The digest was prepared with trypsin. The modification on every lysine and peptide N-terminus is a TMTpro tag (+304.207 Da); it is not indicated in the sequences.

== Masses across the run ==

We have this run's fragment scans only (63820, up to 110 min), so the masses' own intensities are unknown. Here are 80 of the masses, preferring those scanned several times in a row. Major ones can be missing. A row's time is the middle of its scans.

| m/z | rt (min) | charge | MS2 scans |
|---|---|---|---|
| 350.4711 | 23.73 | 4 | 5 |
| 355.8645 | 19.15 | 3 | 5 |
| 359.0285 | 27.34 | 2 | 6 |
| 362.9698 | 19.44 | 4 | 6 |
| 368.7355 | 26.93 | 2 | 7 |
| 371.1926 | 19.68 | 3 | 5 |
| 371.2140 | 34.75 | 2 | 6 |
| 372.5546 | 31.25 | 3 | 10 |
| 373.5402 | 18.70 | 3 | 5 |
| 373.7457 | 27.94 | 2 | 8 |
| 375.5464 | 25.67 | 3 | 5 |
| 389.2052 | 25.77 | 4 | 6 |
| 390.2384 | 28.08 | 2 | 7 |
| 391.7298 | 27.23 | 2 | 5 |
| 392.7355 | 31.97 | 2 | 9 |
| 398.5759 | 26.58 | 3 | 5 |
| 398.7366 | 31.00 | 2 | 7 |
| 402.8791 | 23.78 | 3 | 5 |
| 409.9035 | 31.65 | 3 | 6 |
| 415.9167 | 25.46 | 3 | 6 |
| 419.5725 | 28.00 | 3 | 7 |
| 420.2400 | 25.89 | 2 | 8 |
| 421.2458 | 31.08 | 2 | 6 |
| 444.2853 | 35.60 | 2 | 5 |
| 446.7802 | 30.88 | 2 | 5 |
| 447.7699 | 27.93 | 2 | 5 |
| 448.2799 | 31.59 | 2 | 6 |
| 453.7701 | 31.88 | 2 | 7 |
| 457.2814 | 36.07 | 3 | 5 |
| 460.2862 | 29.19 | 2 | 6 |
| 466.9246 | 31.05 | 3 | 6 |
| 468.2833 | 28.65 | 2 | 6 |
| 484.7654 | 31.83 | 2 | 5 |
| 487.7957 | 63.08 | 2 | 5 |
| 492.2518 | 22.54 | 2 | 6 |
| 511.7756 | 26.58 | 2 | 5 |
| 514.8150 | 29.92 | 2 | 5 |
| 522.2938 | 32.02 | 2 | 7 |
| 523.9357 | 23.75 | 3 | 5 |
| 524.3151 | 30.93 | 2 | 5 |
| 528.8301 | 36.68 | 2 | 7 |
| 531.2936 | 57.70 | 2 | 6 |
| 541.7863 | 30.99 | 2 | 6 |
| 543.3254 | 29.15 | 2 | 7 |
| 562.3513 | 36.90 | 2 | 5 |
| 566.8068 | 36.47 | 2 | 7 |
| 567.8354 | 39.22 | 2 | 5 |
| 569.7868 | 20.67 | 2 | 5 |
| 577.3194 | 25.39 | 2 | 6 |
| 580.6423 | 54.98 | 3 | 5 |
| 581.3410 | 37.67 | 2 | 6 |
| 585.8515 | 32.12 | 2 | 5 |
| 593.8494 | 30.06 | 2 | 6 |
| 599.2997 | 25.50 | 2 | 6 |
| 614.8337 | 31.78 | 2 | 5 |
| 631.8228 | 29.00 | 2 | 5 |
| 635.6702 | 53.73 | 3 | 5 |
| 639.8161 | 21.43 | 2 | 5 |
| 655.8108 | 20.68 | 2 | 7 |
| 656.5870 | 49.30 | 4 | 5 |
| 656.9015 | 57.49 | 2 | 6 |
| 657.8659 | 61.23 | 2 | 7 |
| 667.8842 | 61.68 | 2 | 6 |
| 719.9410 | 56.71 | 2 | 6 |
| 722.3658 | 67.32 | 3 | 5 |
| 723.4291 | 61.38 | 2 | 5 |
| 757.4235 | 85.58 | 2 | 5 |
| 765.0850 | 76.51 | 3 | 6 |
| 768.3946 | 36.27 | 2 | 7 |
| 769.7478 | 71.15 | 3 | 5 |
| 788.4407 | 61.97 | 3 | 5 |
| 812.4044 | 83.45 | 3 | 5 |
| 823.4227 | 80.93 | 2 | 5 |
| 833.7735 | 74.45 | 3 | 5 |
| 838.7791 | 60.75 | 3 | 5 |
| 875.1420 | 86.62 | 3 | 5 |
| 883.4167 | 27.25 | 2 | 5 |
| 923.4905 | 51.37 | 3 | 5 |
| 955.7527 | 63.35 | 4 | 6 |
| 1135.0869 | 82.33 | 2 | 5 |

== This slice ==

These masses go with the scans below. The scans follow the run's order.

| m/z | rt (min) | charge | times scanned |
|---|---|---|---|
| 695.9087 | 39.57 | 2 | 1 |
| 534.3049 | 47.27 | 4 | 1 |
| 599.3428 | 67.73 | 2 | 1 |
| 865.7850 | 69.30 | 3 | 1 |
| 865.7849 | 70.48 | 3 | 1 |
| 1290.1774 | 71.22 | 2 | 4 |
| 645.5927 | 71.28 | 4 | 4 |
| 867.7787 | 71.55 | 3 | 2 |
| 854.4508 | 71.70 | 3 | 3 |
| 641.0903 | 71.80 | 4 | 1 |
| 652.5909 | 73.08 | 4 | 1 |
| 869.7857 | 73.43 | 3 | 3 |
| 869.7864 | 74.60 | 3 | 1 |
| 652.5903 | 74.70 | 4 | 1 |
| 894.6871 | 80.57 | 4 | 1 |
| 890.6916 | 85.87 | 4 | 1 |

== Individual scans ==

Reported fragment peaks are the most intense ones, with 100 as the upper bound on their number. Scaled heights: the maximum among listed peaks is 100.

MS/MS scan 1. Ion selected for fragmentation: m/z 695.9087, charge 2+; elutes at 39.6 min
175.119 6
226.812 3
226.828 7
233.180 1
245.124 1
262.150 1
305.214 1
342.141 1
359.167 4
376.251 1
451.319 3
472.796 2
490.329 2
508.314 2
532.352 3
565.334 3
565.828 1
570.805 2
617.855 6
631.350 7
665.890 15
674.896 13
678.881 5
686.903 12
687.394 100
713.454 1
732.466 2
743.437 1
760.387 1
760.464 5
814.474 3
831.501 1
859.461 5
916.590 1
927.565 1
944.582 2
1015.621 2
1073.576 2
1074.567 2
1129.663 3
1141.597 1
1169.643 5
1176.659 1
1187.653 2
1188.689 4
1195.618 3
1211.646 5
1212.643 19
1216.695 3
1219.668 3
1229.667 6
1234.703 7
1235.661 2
Peaks accounted for:
y1 +R 175.119
y2 +S 262.150
y6 631.350
y7 +E 760.387
y8 +V 859.461
b1 +A 376.251
b2 +R 532.352
b4 +VE 760.464
b5 +A 831.501
b6 +L 944.582
b6++ 472.796
b7 +A 1015.621
b7++ 508.314
b8 +N 1129.663
b8++ 565.334
b9 +S 1216.695
y2-NH3 245.124
y3-NH3 359.167
b4-NH3 743.437
b5-NH3 814.474
b6-NH3 927.565
a4 732.466
a6 916.590
prec-H2O++ 686.903
prec-NH3++ 687.394
tag ion 305.214
Interpretation: ARVEALANSR
Est. probability: 99%

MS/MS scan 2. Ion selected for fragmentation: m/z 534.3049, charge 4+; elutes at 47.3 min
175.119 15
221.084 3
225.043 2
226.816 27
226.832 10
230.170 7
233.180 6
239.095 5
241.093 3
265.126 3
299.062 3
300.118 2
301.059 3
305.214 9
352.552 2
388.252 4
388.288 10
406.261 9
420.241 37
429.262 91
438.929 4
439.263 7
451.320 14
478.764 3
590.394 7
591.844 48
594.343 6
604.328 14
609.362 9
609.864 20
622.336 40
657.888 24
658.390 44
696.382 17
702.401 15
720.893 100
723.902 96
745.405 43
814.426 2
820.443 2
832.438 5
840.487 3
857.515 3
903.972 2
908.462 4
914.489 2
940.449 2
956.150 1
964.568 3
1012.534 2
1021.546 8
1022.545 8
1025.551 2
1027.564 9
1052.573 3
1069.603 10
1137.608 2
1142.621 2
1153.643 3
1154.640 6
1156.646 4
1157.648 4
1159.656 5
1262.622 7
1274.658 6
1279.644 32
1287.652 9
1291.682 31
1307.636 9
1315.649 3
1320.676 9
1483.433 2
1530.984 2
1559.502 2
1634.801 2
Peaks accounted for:
y1 +K 451.320
y6 964.568
y8++ +PR 609.362
y9++ +P 657.888
y9+++ 438.929
b1 +T 406.261
b3 +ES 622.336
b5 +PT 820.443
b3-H2O 604.328
a3 594.343
tag ion 305.214
Interpretation: TESPTPPRPLESSK
Est. probability: 90%

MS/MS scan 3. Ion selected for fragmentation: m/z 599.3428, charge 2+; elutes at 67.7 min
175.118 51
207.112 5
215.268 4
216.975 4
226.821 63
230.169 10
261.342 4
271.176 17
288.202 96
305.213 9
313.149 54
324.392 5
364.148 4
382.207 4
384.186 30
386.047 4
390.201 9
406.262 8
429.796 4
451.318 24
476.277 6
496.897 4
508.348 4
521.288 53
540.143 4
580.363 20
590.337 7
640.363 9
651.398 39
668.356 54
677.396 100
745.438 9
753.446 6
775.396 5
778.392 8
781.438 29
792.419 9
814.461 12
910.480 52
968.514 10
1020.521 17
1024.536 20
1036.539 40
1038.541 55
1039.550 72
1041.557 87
Peaks accounted for:
y1 +R 175.118
y2 +L 288.202
y5 +FIE 677.396
y6 +D 792.419
b1 +T 406.262
b2 +D 521.288
b3 +F 668.356
b4 +I 781.438
b5 +E 910.480
y2-NH3 271.176
y6-NH3 775.396
a3 640.363
a4 753.446
prec-H2O++ 590.337
int(FIE) 390.201
tag ion 305.213
Interpretation: TDFIELR
Est. probability: 98%

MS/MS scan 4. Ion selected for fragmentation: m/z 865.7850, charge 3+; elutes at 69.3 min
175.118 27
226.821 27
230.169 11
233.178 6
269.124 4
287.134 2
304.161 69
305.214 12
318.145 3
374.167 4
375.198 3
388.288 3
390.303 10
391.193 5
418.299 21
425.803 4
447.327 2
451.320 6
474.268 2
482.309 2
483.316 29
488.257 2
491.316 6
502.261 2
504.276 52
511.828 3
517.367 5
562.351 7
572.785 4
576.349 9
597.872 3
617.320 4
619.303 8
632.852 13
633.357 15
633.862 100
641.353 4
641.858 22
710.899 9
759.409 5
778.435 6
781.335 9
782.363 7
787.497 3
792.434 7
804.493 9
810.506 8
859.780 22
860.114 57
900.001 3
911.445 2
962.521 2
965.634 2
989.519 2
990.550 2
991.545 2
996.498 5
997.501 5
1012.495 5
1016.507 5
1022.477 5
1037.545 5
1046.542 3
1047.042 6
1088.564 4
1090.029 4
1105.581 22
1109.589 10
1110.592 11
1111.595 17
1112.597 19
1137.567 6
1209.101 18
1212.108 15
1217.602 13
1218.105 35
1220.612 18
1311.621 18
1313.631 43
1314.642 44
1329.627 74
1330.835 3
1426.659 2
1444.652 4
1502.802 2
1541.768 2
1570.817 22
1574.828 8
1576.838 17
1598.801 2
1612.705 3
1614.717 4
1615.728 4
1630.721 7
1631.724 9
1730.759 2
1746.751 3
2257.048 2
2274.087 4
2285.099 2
Peaks accounted for: no ion series assigned
Interpretation: unassigned

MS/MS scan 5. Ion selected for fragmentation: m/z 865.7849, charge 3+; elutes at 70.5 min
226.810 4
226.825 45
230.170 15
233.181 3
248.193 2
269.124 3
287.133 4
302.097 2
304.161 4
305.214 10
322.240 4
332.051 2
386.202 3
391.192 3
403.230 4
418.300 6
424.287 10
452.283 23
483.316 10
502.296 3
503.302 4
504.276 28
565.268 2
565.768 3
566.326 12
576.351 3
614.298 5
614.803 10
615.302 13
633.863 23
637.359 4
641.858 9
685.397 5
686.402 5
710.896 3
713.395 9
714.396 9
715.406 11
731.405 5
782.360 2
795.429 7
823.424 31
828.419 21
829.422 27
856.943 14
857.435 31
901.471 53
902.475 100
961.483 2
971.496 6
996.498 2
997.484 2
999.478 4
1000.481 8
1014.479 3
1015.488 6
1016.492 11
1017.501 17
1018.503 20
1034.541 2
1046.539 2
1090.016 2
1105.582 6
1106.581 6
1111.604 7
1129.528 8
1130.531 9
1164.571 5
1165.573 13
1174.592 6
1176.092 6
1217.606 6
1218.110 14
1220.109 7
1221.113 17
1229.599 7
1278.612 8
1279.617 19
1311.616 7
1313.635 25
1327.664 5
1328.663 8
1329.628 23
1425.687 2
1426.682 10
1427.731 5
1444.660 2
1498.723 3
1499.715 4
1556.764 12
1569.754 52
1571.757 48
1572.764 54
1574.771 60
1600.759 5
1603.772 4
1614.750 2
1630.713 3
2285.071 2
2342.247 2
Peaks accounted for:
y2 +ER 304.161
y3 +S 391.192
y4 +L 504.276
y6 +YD 782.360
y8 +TL 996.498
y11 +P[+15.9949]GY 1329.628
y12 +D 1444.660
y14 +GE 1630.713
b1 +L 418.300
b3++ +KD 483.316
b5++ +GE 576.351
b6++ +D 633.863
b13++ 1046.539
y2-NH3 287.133
y11-H2O 1311.616
tag ion 305.214
Interpretation: LKDGEDP[+15.9949]GYTLYDLSER
Est. probability: 30%

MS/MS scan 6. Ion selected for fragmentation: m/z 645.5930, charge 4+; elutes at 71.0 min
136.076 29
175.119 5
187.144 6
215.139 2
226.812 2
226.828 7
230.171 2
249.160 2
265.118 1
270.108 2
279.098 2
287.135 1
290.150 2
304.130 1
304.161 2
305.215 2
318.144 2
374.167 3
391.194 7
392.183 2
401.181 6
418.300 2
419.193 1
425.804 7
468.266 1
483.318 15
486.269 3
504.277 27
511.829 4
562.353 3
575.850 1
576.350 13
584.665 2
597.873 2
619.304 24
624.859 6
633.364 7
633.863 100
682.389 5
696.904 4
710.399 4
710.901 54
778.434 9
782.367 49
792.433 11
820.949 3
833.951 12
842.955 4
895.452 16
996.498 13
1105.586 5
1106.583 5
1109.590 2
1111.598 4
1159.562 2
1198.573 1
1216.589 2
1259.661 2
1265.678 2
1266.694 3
Peaks accounted for:
y1 +R 175.119
y2 +E 304.161
y3 +S 391.194
y4 +L 504.277
y5 +D 619.304
y6 +Y 782.367
y7 +L 895.452
y8 +T 996.498
y9 +Y 1159.562
y10 +G 1216.589
b1 +L 418.300
b2++ +K 425.804
b3++ +D 483.318
b4++ +G 511.829
b5++ +E 576.350
b6++ +D 633.863
b7++ +P 682.389
b8++ +G 710.901
b9++ +Y 792.433
b10++ +T 842.955
y2-NH3 287.135
y3-NH3 374.167
y4-H2O 486.269
y10-H2O 1198.573
b6-H2O++ 624.859
b10-H2O++ 833.951
int(TL-CO) 187.144
int(TL) 215.139
int(YT) 265.118
int(DPG) 270.108
int(YD) 279.098
int(PGY) 318.144
int(LYD) 392.183
int(PGYT) 419.193
Imm-Y 136.076
tag ion 305.215
Interpretation: LKDGEDPGYTLYDLSER
Est. probability: 99%

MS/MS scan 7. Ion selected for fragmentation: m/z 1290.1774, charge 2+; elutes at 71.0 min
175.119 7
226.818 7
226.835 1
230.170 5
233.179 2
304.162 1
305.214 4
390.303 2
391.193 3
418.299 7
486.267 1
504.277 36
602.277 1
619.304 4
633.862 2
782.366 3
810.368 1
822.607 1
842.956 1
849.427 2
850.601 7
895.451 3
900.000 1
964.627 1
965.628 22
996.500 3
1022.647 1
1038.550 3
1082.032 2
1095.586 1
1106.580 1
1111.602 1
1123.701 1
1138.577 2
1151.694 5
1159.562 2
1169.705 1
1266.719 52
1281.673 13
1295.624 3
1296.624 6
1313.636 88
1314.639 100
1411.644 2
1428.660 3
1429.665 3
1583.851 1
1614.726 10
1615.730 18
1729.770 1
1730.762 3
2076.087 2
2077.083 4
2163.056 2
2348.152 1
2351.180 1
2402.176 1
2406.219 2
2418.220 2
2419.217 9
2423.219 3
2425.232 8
Same neutral mass as scan 6, at another charge and at about the same time. Recurring here: scan 6's y2, y3, y4, y5, y6, y7, y8 and y9.
Peaks accounted for:
y1 +R 175.119
y2 +E 304.162
y3 +S 391.193
y4 +L 504.277
y5 +D 619.304
y6 +Y 782.366
y7 +L 895.451
y8 +T 996.500
y9 +Y 1159.562
y11 +PG 1313.636
y12 +D 1428.660
y14 +GE 1614.726
b1 +L 418.299
b2 +K 850.601
b3 +D 965.628
b4 +G 1022.647
b5 +E 1151.694
b6 +D 1266.719
b9 +PGY 1583.851
b10++ +T 842.956
b13 +LYD 2076.087
b13++ 1038.550
y4-H2O 486.267
y5-NH3 602.277
y11-H2O 1295.624
y12-NH3 1411.644
a1 390.303
a2 822.607
a5 1123.701
prec-NH3++ 1281.673
tag ion 305.214
y11 13C 1314.639
y12 13C 1429.665
y14 13C 1615.730
b13 13C 2077.083
Interpretation: LKDGEDPGYTLYDLSER
Est. probability: 99%

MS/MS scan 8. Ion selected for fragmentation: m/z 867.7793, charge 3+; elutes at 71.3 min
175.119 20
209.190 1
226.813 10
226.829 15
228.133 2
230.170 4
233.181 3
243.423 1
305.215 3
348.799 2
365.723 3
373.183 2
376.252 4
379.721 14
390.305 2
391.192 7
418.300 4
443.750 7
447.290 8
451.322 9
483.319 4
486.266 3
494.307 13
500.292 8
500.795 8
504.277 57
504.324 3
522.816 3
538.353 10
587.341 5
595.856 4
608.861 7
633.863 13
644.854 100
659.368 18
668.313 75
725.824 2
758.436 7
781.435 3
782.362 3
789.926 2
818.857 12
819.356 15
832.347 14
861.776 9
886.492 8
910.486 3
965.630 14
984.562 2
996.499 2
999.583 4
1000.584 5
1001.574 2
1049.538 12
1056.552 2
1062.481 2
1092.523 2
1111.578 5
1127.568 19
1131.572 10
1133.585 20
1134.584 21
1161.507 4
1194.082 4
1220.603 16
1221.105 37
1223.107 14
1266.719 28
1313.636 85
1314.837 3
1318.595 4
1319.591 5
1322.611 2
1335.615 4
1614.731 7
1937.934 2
Peaks accounted for: no ion series assigned
Interpretation: unknown

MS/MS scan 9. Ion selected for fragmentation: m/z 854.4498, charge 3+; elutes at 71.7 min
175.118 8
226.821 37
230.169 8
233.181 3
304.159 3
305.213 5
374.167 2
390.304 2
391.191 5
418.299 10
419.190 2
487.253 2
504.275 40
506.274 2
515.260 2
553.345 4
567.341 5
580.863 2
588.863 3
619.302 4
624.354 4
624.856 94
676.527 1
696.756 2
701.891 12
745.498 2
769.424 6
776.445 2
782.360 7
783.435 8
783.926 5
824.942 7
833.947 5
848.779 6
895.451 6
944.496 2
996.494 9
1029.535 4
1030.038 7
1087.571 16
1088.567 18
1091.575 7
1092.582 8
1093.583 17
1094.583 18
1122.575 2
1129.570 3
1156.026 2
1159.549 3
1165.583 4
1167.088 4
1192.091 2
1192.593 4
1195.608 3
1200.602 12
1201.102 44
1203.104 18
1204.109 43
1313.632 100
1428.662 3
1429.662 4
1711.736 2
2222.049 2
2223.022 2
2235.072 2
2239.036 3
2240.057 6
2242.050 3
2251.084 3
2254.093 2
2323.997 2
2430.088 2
Against scan 7, the neutral mass is about 18.01 Da lighter. Recurring here: that scan's y4, y5, y6, y7, y8, y9, y11 and y12. Shifted by that mass, divided by the ion's charge: that scan's b10++ to 833.947, b13++ to 1029.535.
Peaks accounted for:
y1 +R 175.118
y2 +E 304.159
y3 +S 391.191
y4 +L 504.275
y5 +D 619.302
y6 +Y 782.360
y7 +L 895.451
y8 +T 996.494
y9 +Y 1159.549
y11 +PG 1313.632
y12 +D 1428.662
y15 +D[-18.0106]GE 1711.736
b1 +L 418.299
b5++ 567.341
b6++ +D 624.856
b8++ +PG 701.891
b10++ +YT 833.947
b13++ +LYD 1029.535
y3-NH3 374.167
y4-NH3 487.253
b10-H2O++ 824.942
a1 390.304
prec-NH3+++ 848.779
int(PGYT) 419.190
tag ion 305.213
b13++ 13C 1030.038
y12 13C 1429.662
Interpretation: LKD[-18.0106]GEDPGYTLYDLSER
Est. probability: 55%
Close rivals: LKDGE[-18.0106]DPGYTLYDLSER (prob. 30%)

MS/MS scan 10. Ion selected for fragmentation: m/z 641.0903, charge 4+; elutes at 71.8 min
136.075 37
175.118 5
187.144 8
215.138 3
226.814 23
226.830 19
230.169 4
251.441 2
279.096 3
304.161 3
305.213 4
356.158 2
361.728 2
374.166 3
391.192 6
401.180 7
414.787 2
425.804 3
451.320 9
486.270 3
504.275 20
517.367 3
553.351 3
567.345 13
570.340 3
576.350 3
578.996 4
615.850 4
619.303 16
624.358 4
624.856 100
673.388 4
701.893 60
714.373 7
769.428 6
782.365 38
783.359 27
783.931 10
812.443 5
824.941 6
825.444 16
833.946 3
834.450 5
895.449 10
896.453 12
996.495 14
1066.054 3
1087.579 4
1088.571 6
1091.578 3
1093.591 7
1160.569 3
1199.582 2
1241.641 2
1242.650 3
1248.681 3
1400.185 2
Peaks accounted for:
y1 +R 175.118
y2 +E 304.161
y3 +S 391.192
y4 +L 504.275
y5 +D 619.303
y6 +Y 782.365
y7 +L 895.449
y8 +T 996.495
b2++ +LK 425.804
b5++ +D[-18.0106]GE 567.345
b6++ +D 624.856
b7++ +P 673.388
b8++ +G 701.893
b10++ +YT 833.946
y3-NH3 374.166
y4-H2O 486.270
b6-H2O++ 615.850
b10-H2O++ 824.941
int(TL-CO) 187.144
int(TL) 215.138
int(YD) 279.096
Imm-Y 136.075
tag ion 305.213
b10++ 13C 834.450
y7 13C 896.453
Interpretation: LKD[-18.0106]GEDPGYTLYDLSER
Est. probability: 45%
Close rivals: LKDGE[-18.0106]DPGYTLYDLSER (prob. 25%); LKDGED[-18.0106]PGYTLYDLSER (prob. 20%)

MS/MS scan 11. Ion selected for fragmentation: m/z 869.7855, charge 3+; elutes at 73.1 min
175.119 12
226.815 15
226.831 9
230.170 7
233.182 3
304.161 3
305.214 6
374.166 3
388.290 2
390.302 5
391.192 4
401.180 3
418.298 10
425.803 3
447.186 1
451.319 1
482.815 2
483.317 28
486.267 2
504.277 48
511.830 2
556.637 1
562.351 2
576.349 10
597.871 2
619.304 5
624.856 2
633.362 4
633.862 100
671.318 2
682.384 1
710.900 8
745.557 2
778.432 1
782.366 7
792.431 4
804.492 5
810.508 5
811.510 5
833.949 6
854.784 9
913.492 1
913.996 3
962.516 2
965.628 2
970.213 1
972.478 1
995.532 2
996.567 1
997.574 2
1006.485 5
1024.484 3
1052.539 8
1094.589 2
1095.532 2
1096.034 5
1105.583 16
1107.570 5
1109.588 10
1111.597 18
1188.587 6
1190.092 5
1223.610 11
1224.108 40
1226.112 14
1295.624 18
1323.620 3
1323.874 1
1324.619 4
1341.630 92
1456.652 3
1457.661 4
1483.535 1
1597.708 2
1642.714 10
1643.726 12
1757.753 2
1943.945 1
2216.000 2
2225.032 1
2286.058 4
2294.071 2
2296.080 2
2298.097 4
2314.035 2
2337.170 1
Against scan 6, this peptide measures about 27.99 Da heavier. Shared peaks include that scan's b8++, b9++, y1, y2, y3, y4, y5 and y6. Moved by the same mass: scan 6's y8 to 1024.484.
Peaks accounted for:
y1 +R 175.119
y2 +E 304.161
y3 +S 391.192
y4 +L 504.277
y5 +D 619.304
y6 +Y 782.366
y8 +T[+27.9949]L 1024.484
y11 +PGY 1341.630
y11++ 671.318
y12 +D 1456.652
y14 +GE 1642.714
y15 +D 1757.753
y16++ +K 1095.532
b1 +L 418.298
b2++ +K 425.803
b3 +D 965.628
b3++ 483.317
b4++ +G 511.830
b5++ +E 576.349
b6++ +D 633.862
b7++ +P 682.384
b8++ +G 710.900
b9++ +Y 792.431
b11++ +T[+27.9949]L 913.492
b13++ +YD 1052.539
y3-NH3 374.166
y4-H2O 486.267
y8-H2O 1006.485
y11-H2O 1323.620
b6-H2O++ 624.856
a1 390.302
int(PGYT[+27.9949]) 447.186
tag ion 305.214
y16++ 13C 1096.034
y11-H2O 13C 1324.619
y12 13C 1457.661
y14 13C 1643.726
Interpretation: LKDGEDPGYT[+27.9949]LYDLSER
Est. probability: 90%

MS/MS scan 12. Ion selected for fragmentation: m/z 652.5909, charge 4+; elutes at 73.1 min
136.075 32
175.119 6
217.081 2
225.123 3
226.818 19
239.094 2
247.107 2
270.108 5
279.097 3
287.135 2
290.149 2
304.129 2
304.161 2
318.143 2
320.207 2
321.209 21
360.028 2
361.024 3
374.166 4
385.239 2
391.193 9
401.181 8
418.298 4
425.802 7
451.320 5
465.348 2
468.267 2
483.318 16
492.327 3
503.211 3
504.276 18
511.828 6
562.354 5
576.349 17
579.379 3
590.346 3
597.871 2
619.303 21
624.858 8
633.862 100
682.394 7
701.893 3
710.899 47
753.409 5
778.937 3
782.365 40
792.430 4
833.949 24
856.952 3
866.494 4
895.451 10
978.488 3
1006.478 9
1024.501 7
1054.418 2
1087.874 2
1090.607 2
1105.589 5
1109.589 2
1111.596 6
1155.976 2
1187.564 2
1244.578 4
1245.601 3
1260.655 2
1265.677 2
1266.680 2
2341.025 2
The same neutral mass as scan 11, at another charge and at about the same time. Recurring here: that scan's b9++, y1, y2, y3, y4, y5, y6 and y8.
Peaks accounted for:
y1 +R 175.119
y2 +E 304.161
y3 +S 391.193
y4 +L 504.276
y5 +D 619.303
y6 +Y 782.365
y7 +L 895.451
y8 +T[+27.9949] 1024.501
y9 +Y 1187.564
y10 +G 1244.578
b1 +L 418.298
b2++ +K 425.802
b3++ +D 483.318
b4++ +G 511.828
b5++ +E 576.349
b6++ +D 633.862
b7++ +P 682.394
b8++ +G 710.899
b9++ +Y 792.430
b10++ +T[+27.9949] 856.952
y2-NH3 287.135
y3-NH3 374.166
y8-H2O 1006.478
b6-H2O++ 624.858
b8-H2O++ 701.893
int(SE) 217.081
int(DPG) 270.108
int(YD) 279.097
int(PGY) 318.143
Imm-Y 136.075
Interpretation: LKDGEDPGYT[+27.9949]LYDLSER
Est. probability: 90%

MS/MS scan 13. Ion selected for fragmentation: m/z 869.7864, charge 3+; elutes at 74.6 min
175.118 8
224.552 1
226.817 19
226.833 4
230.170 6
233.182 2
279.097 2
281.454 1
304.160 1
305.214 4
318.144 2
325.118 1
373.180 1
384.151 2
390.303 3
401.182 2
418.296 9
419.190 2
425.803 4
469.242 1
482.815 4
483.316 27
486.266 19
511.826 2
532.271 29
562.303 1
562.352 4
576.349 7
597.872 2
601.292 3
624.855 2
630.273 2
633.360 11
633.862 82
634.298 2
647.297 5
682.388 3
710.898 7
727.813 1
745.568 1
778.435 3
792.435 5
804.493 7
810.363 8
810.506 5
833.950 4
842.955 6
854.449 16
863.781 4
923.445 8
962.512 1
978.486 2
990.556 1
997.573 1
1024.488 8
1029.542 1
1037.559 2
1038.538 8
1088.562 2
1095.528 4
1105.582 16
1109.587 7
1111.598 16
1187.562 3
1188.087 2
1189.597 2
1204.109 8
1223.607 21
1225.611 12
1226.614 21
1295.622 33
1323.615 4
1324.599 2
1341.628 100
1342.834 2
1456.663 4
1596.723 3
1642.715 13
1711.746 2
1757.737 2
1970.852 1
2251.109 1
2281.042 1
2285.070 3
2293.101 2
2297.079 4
Same precursor as scan 11, but 2 min later. A modification may sit on another residue here, which would move the fragments between the two sites. Recurring here: scan 11's y1, y2, y8, y11, y12, y14, y15 and y16++.
Peaks accounted for:
y1 +R 175.118
y2 +E 304.160
y3 +S[+27.9949] 419.190
y4 +L 532.271
y5 +D 647.297
y6 +Y 810.363
y7 +L 923.445
y8 +T 1024.488
y9 +Y 1187.562
y11 +PG 1341.628
y12 +D 1456.663
y14 +GE 1642.715
y15 +D 1757.737
y16++ +K 1095.528
b1 +L 418.296
b2++ +K 425.803
b3++ +D 483.316
b4++ +G 511.826
b5++ +E 576.349
b6++ +D 633.862
b7++ +P 682.388
b8++ +G 710.898
b9++ +Y 792.435
b10++ +T 842.955
b13++ +LYD 1038.538
y3-H2O 401.182
y5-NH3 630.273
y11-H2O 1323.615
y11-NH3 1324.599
b6-H2O++ 624.855
b10-H2O++ 833.950
b13-H2O++ 1029.542
a1 390.303
prec-H2O+++ 863.781
int(YD) 279.097
int(PGY) 318.144
tag ion 305.214
Interpretation: LKDGEDPGYTLYDLS[+27.9949]ER
Est. probability: 90%

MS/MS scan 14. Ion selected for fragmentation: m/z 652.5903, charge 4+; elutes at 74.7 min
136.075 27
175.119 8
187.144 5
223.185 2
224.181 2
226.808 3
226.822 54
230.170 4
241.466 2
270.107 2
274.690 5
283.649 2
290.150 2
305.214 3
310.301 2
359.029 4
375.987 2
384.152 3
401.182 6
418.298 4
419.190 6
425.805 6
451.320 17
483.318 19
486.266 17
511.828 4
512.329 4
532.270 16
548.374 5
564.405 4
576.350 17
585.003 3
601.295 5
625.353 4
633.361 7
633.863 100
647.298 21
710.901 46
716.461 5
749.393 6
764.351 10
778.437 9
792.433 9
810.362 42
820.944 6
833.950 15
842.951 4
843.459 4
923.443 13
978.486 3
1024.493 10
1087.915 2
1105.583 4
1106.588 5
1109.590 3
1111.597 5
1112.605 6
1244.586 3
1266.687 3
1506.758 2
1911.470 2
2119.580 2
Same precursor as scan 12, but 2 min later. A modification may sit on another residue here, which would move the fragments between the two sites. Recurring here: that scan's b4++, b5++, b6++, b8++, b9++, y1, y8 and y10.
Peaks accounted for:
y1 +R 175.119
y3 +S[+27.9949]E 419.190
y4 +L 532.270
y5 +D 647.298
y6 +Y 810.362
y7 +L 923.443
y8 +T 1024.493
y10 +GY 1244.586
b1 +L 418.298
b2++ +K 425.805
b3++ +D 483.318
b4++ +G 511.828
b5++ +E 576.350
b6++ +D 633.863
b8++ +PG 710.901
b9++ +Y 792.433
b10++ +T 842.951
y3-H2O 401.182
b6-NH3++ 625.353
b10-H2O++ 833.950
int(DPG) 270.107
Imm-Y 136.075
tag ion 305.214
b4++ 13C 512.329
b10++ 13C 843.459
Interpretation: LKDGEDPGYTLYDLS[+27.9949]ER
Est. probability: 85%

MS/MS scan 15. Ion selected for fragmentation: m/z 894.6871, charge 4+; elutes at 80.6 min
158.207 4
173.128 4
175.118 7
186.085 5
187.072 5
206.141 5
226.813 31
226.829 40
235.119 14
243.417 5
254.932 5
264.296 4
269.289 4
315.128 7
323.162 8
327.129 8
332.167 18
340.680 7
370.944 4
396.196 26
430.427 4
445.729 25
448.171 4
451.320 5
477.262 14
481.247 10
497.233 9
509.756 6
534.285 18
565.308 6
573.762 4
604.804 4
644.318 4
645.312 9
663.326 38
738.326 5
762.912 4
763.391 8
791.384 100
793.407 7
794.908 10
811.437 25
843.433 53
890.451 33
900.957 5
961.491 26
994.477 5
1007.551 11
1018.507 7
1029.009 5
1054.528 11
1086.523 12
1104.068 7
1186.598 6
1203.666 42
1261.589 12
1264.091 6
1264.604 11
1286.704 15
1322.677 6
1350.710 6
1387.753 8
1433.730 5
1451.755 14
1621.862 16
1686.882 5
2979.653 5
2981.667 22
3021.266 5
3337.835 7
Peaks accounted for:
y1 +R 175.118
y5 565.308
y7 +EV 793.407
y9 +IT 1007.551
y11 +PV 1203.666
y12 +M[+15.9949] 1350.710
y13 +T 1451.755
y14++ +H 794.908
y15++ +P 843.433
y16++ +D 900.957
y19++ +ANW 1086.523
y21++ +TV 1186.598
b2 +GD 477.262
b3 +G 534.285
b4 +E 663.326
b5 +Q 791.384
b6 +V 890.451
b7 +A 961.491
b8 +G 1018.507
y12-CH4SO 1286.704
y13-CH4SO 1387.753
y13-H2O 1433.730
y14-CH4SO++ 762.912
y15-CH4SO 1621.862
y15-CH4SO++ 811.437
y19-CH4SO++ 1054.528
b4-H2O 645.312
a5 763.391
int(AN) 186.085
int(GE) 187.072
int(PH) 235.119
int(GEQ) 315.128
Interpretation: GDGEQVAGGETVANWDPHTM[+15.9949]PVITEVSGFVR
Est. probability: 99%

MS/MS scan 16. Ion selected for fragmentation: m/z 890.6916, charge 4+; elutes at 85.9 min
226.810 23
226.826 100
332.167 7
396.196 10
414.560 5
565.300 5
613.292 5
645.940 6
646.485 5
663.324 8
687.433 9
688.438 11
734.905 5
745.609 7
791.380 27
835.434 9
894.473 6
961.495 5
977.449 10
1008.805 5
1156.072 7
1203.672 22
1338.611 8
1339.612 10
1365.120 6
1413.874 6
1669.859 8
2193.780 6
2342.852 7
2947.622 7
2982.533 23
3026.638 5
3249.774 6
Compared with scan 15, the neutral mass is about 15.98 Da lighter. The peaks in common include that scan's b4, b5, b7, y5 and y11. Moved by the same mass, divided by the ion's charge: that scan's y15++ to 835.434.
Peaks accounted for:
y5 565.300
y8 +TEV 894.473
y11 +PVI 1203.672
y15 1669.859
y15++ 835.434
b4 663.324
b5 +Q 791.380
b7 +VA 961.495
Interpretation: GDGEQVAGGETVANWDPHTMPVITEVSGFVR
Est. probability: 60%

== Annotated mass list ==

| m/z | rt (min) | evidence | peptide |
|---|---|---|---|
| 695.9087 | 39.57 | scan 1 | ARVEALANSR |
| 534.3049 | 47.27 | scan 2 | TESPTPPRPLESSK |
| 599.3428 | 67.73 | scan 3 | TDFIELR |
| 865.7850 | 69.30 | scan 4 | not assigned |
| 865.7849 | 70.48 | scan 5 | LKDGEDP[+15.9949]GYTLYDLSER (only a guess) |
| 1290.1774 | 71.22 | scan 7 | LKDGEDPGYTLYDLSER |
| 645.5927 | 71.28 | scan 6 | LKDGEDPGYTLYDLSER |
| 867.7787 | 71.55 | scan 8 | not assigned |
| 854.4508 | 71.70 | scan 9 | LKD[-18.0106]GEDPGYTLYDLSER (site uncertain) |
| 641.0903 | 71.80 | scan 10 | LKD[-18.0106]GEDPGYTLYDLSER (site uncertain) |
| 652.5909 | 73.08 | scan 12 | LKDGEDPGYT[+27.9949]LYDLSER |
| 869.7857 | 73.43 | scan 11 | LKDGEDPGYT[+27.9949]LYDLSER |
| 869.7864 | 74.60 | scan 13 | LKDGEDPGYTLYDLS[+27.9949]ER |
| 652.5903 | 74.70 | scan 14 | LKDGEDPGYTLYDLS[+27.9949]ER |
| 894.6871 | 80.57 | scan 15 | GDGEQVAGGETVANWDPHTM[+15.9949]PVITEVSGFVR |
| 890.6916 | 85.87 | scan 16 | GDGEQVAGGETVANWDPHTMPVITEVSGFVR (uncertain) |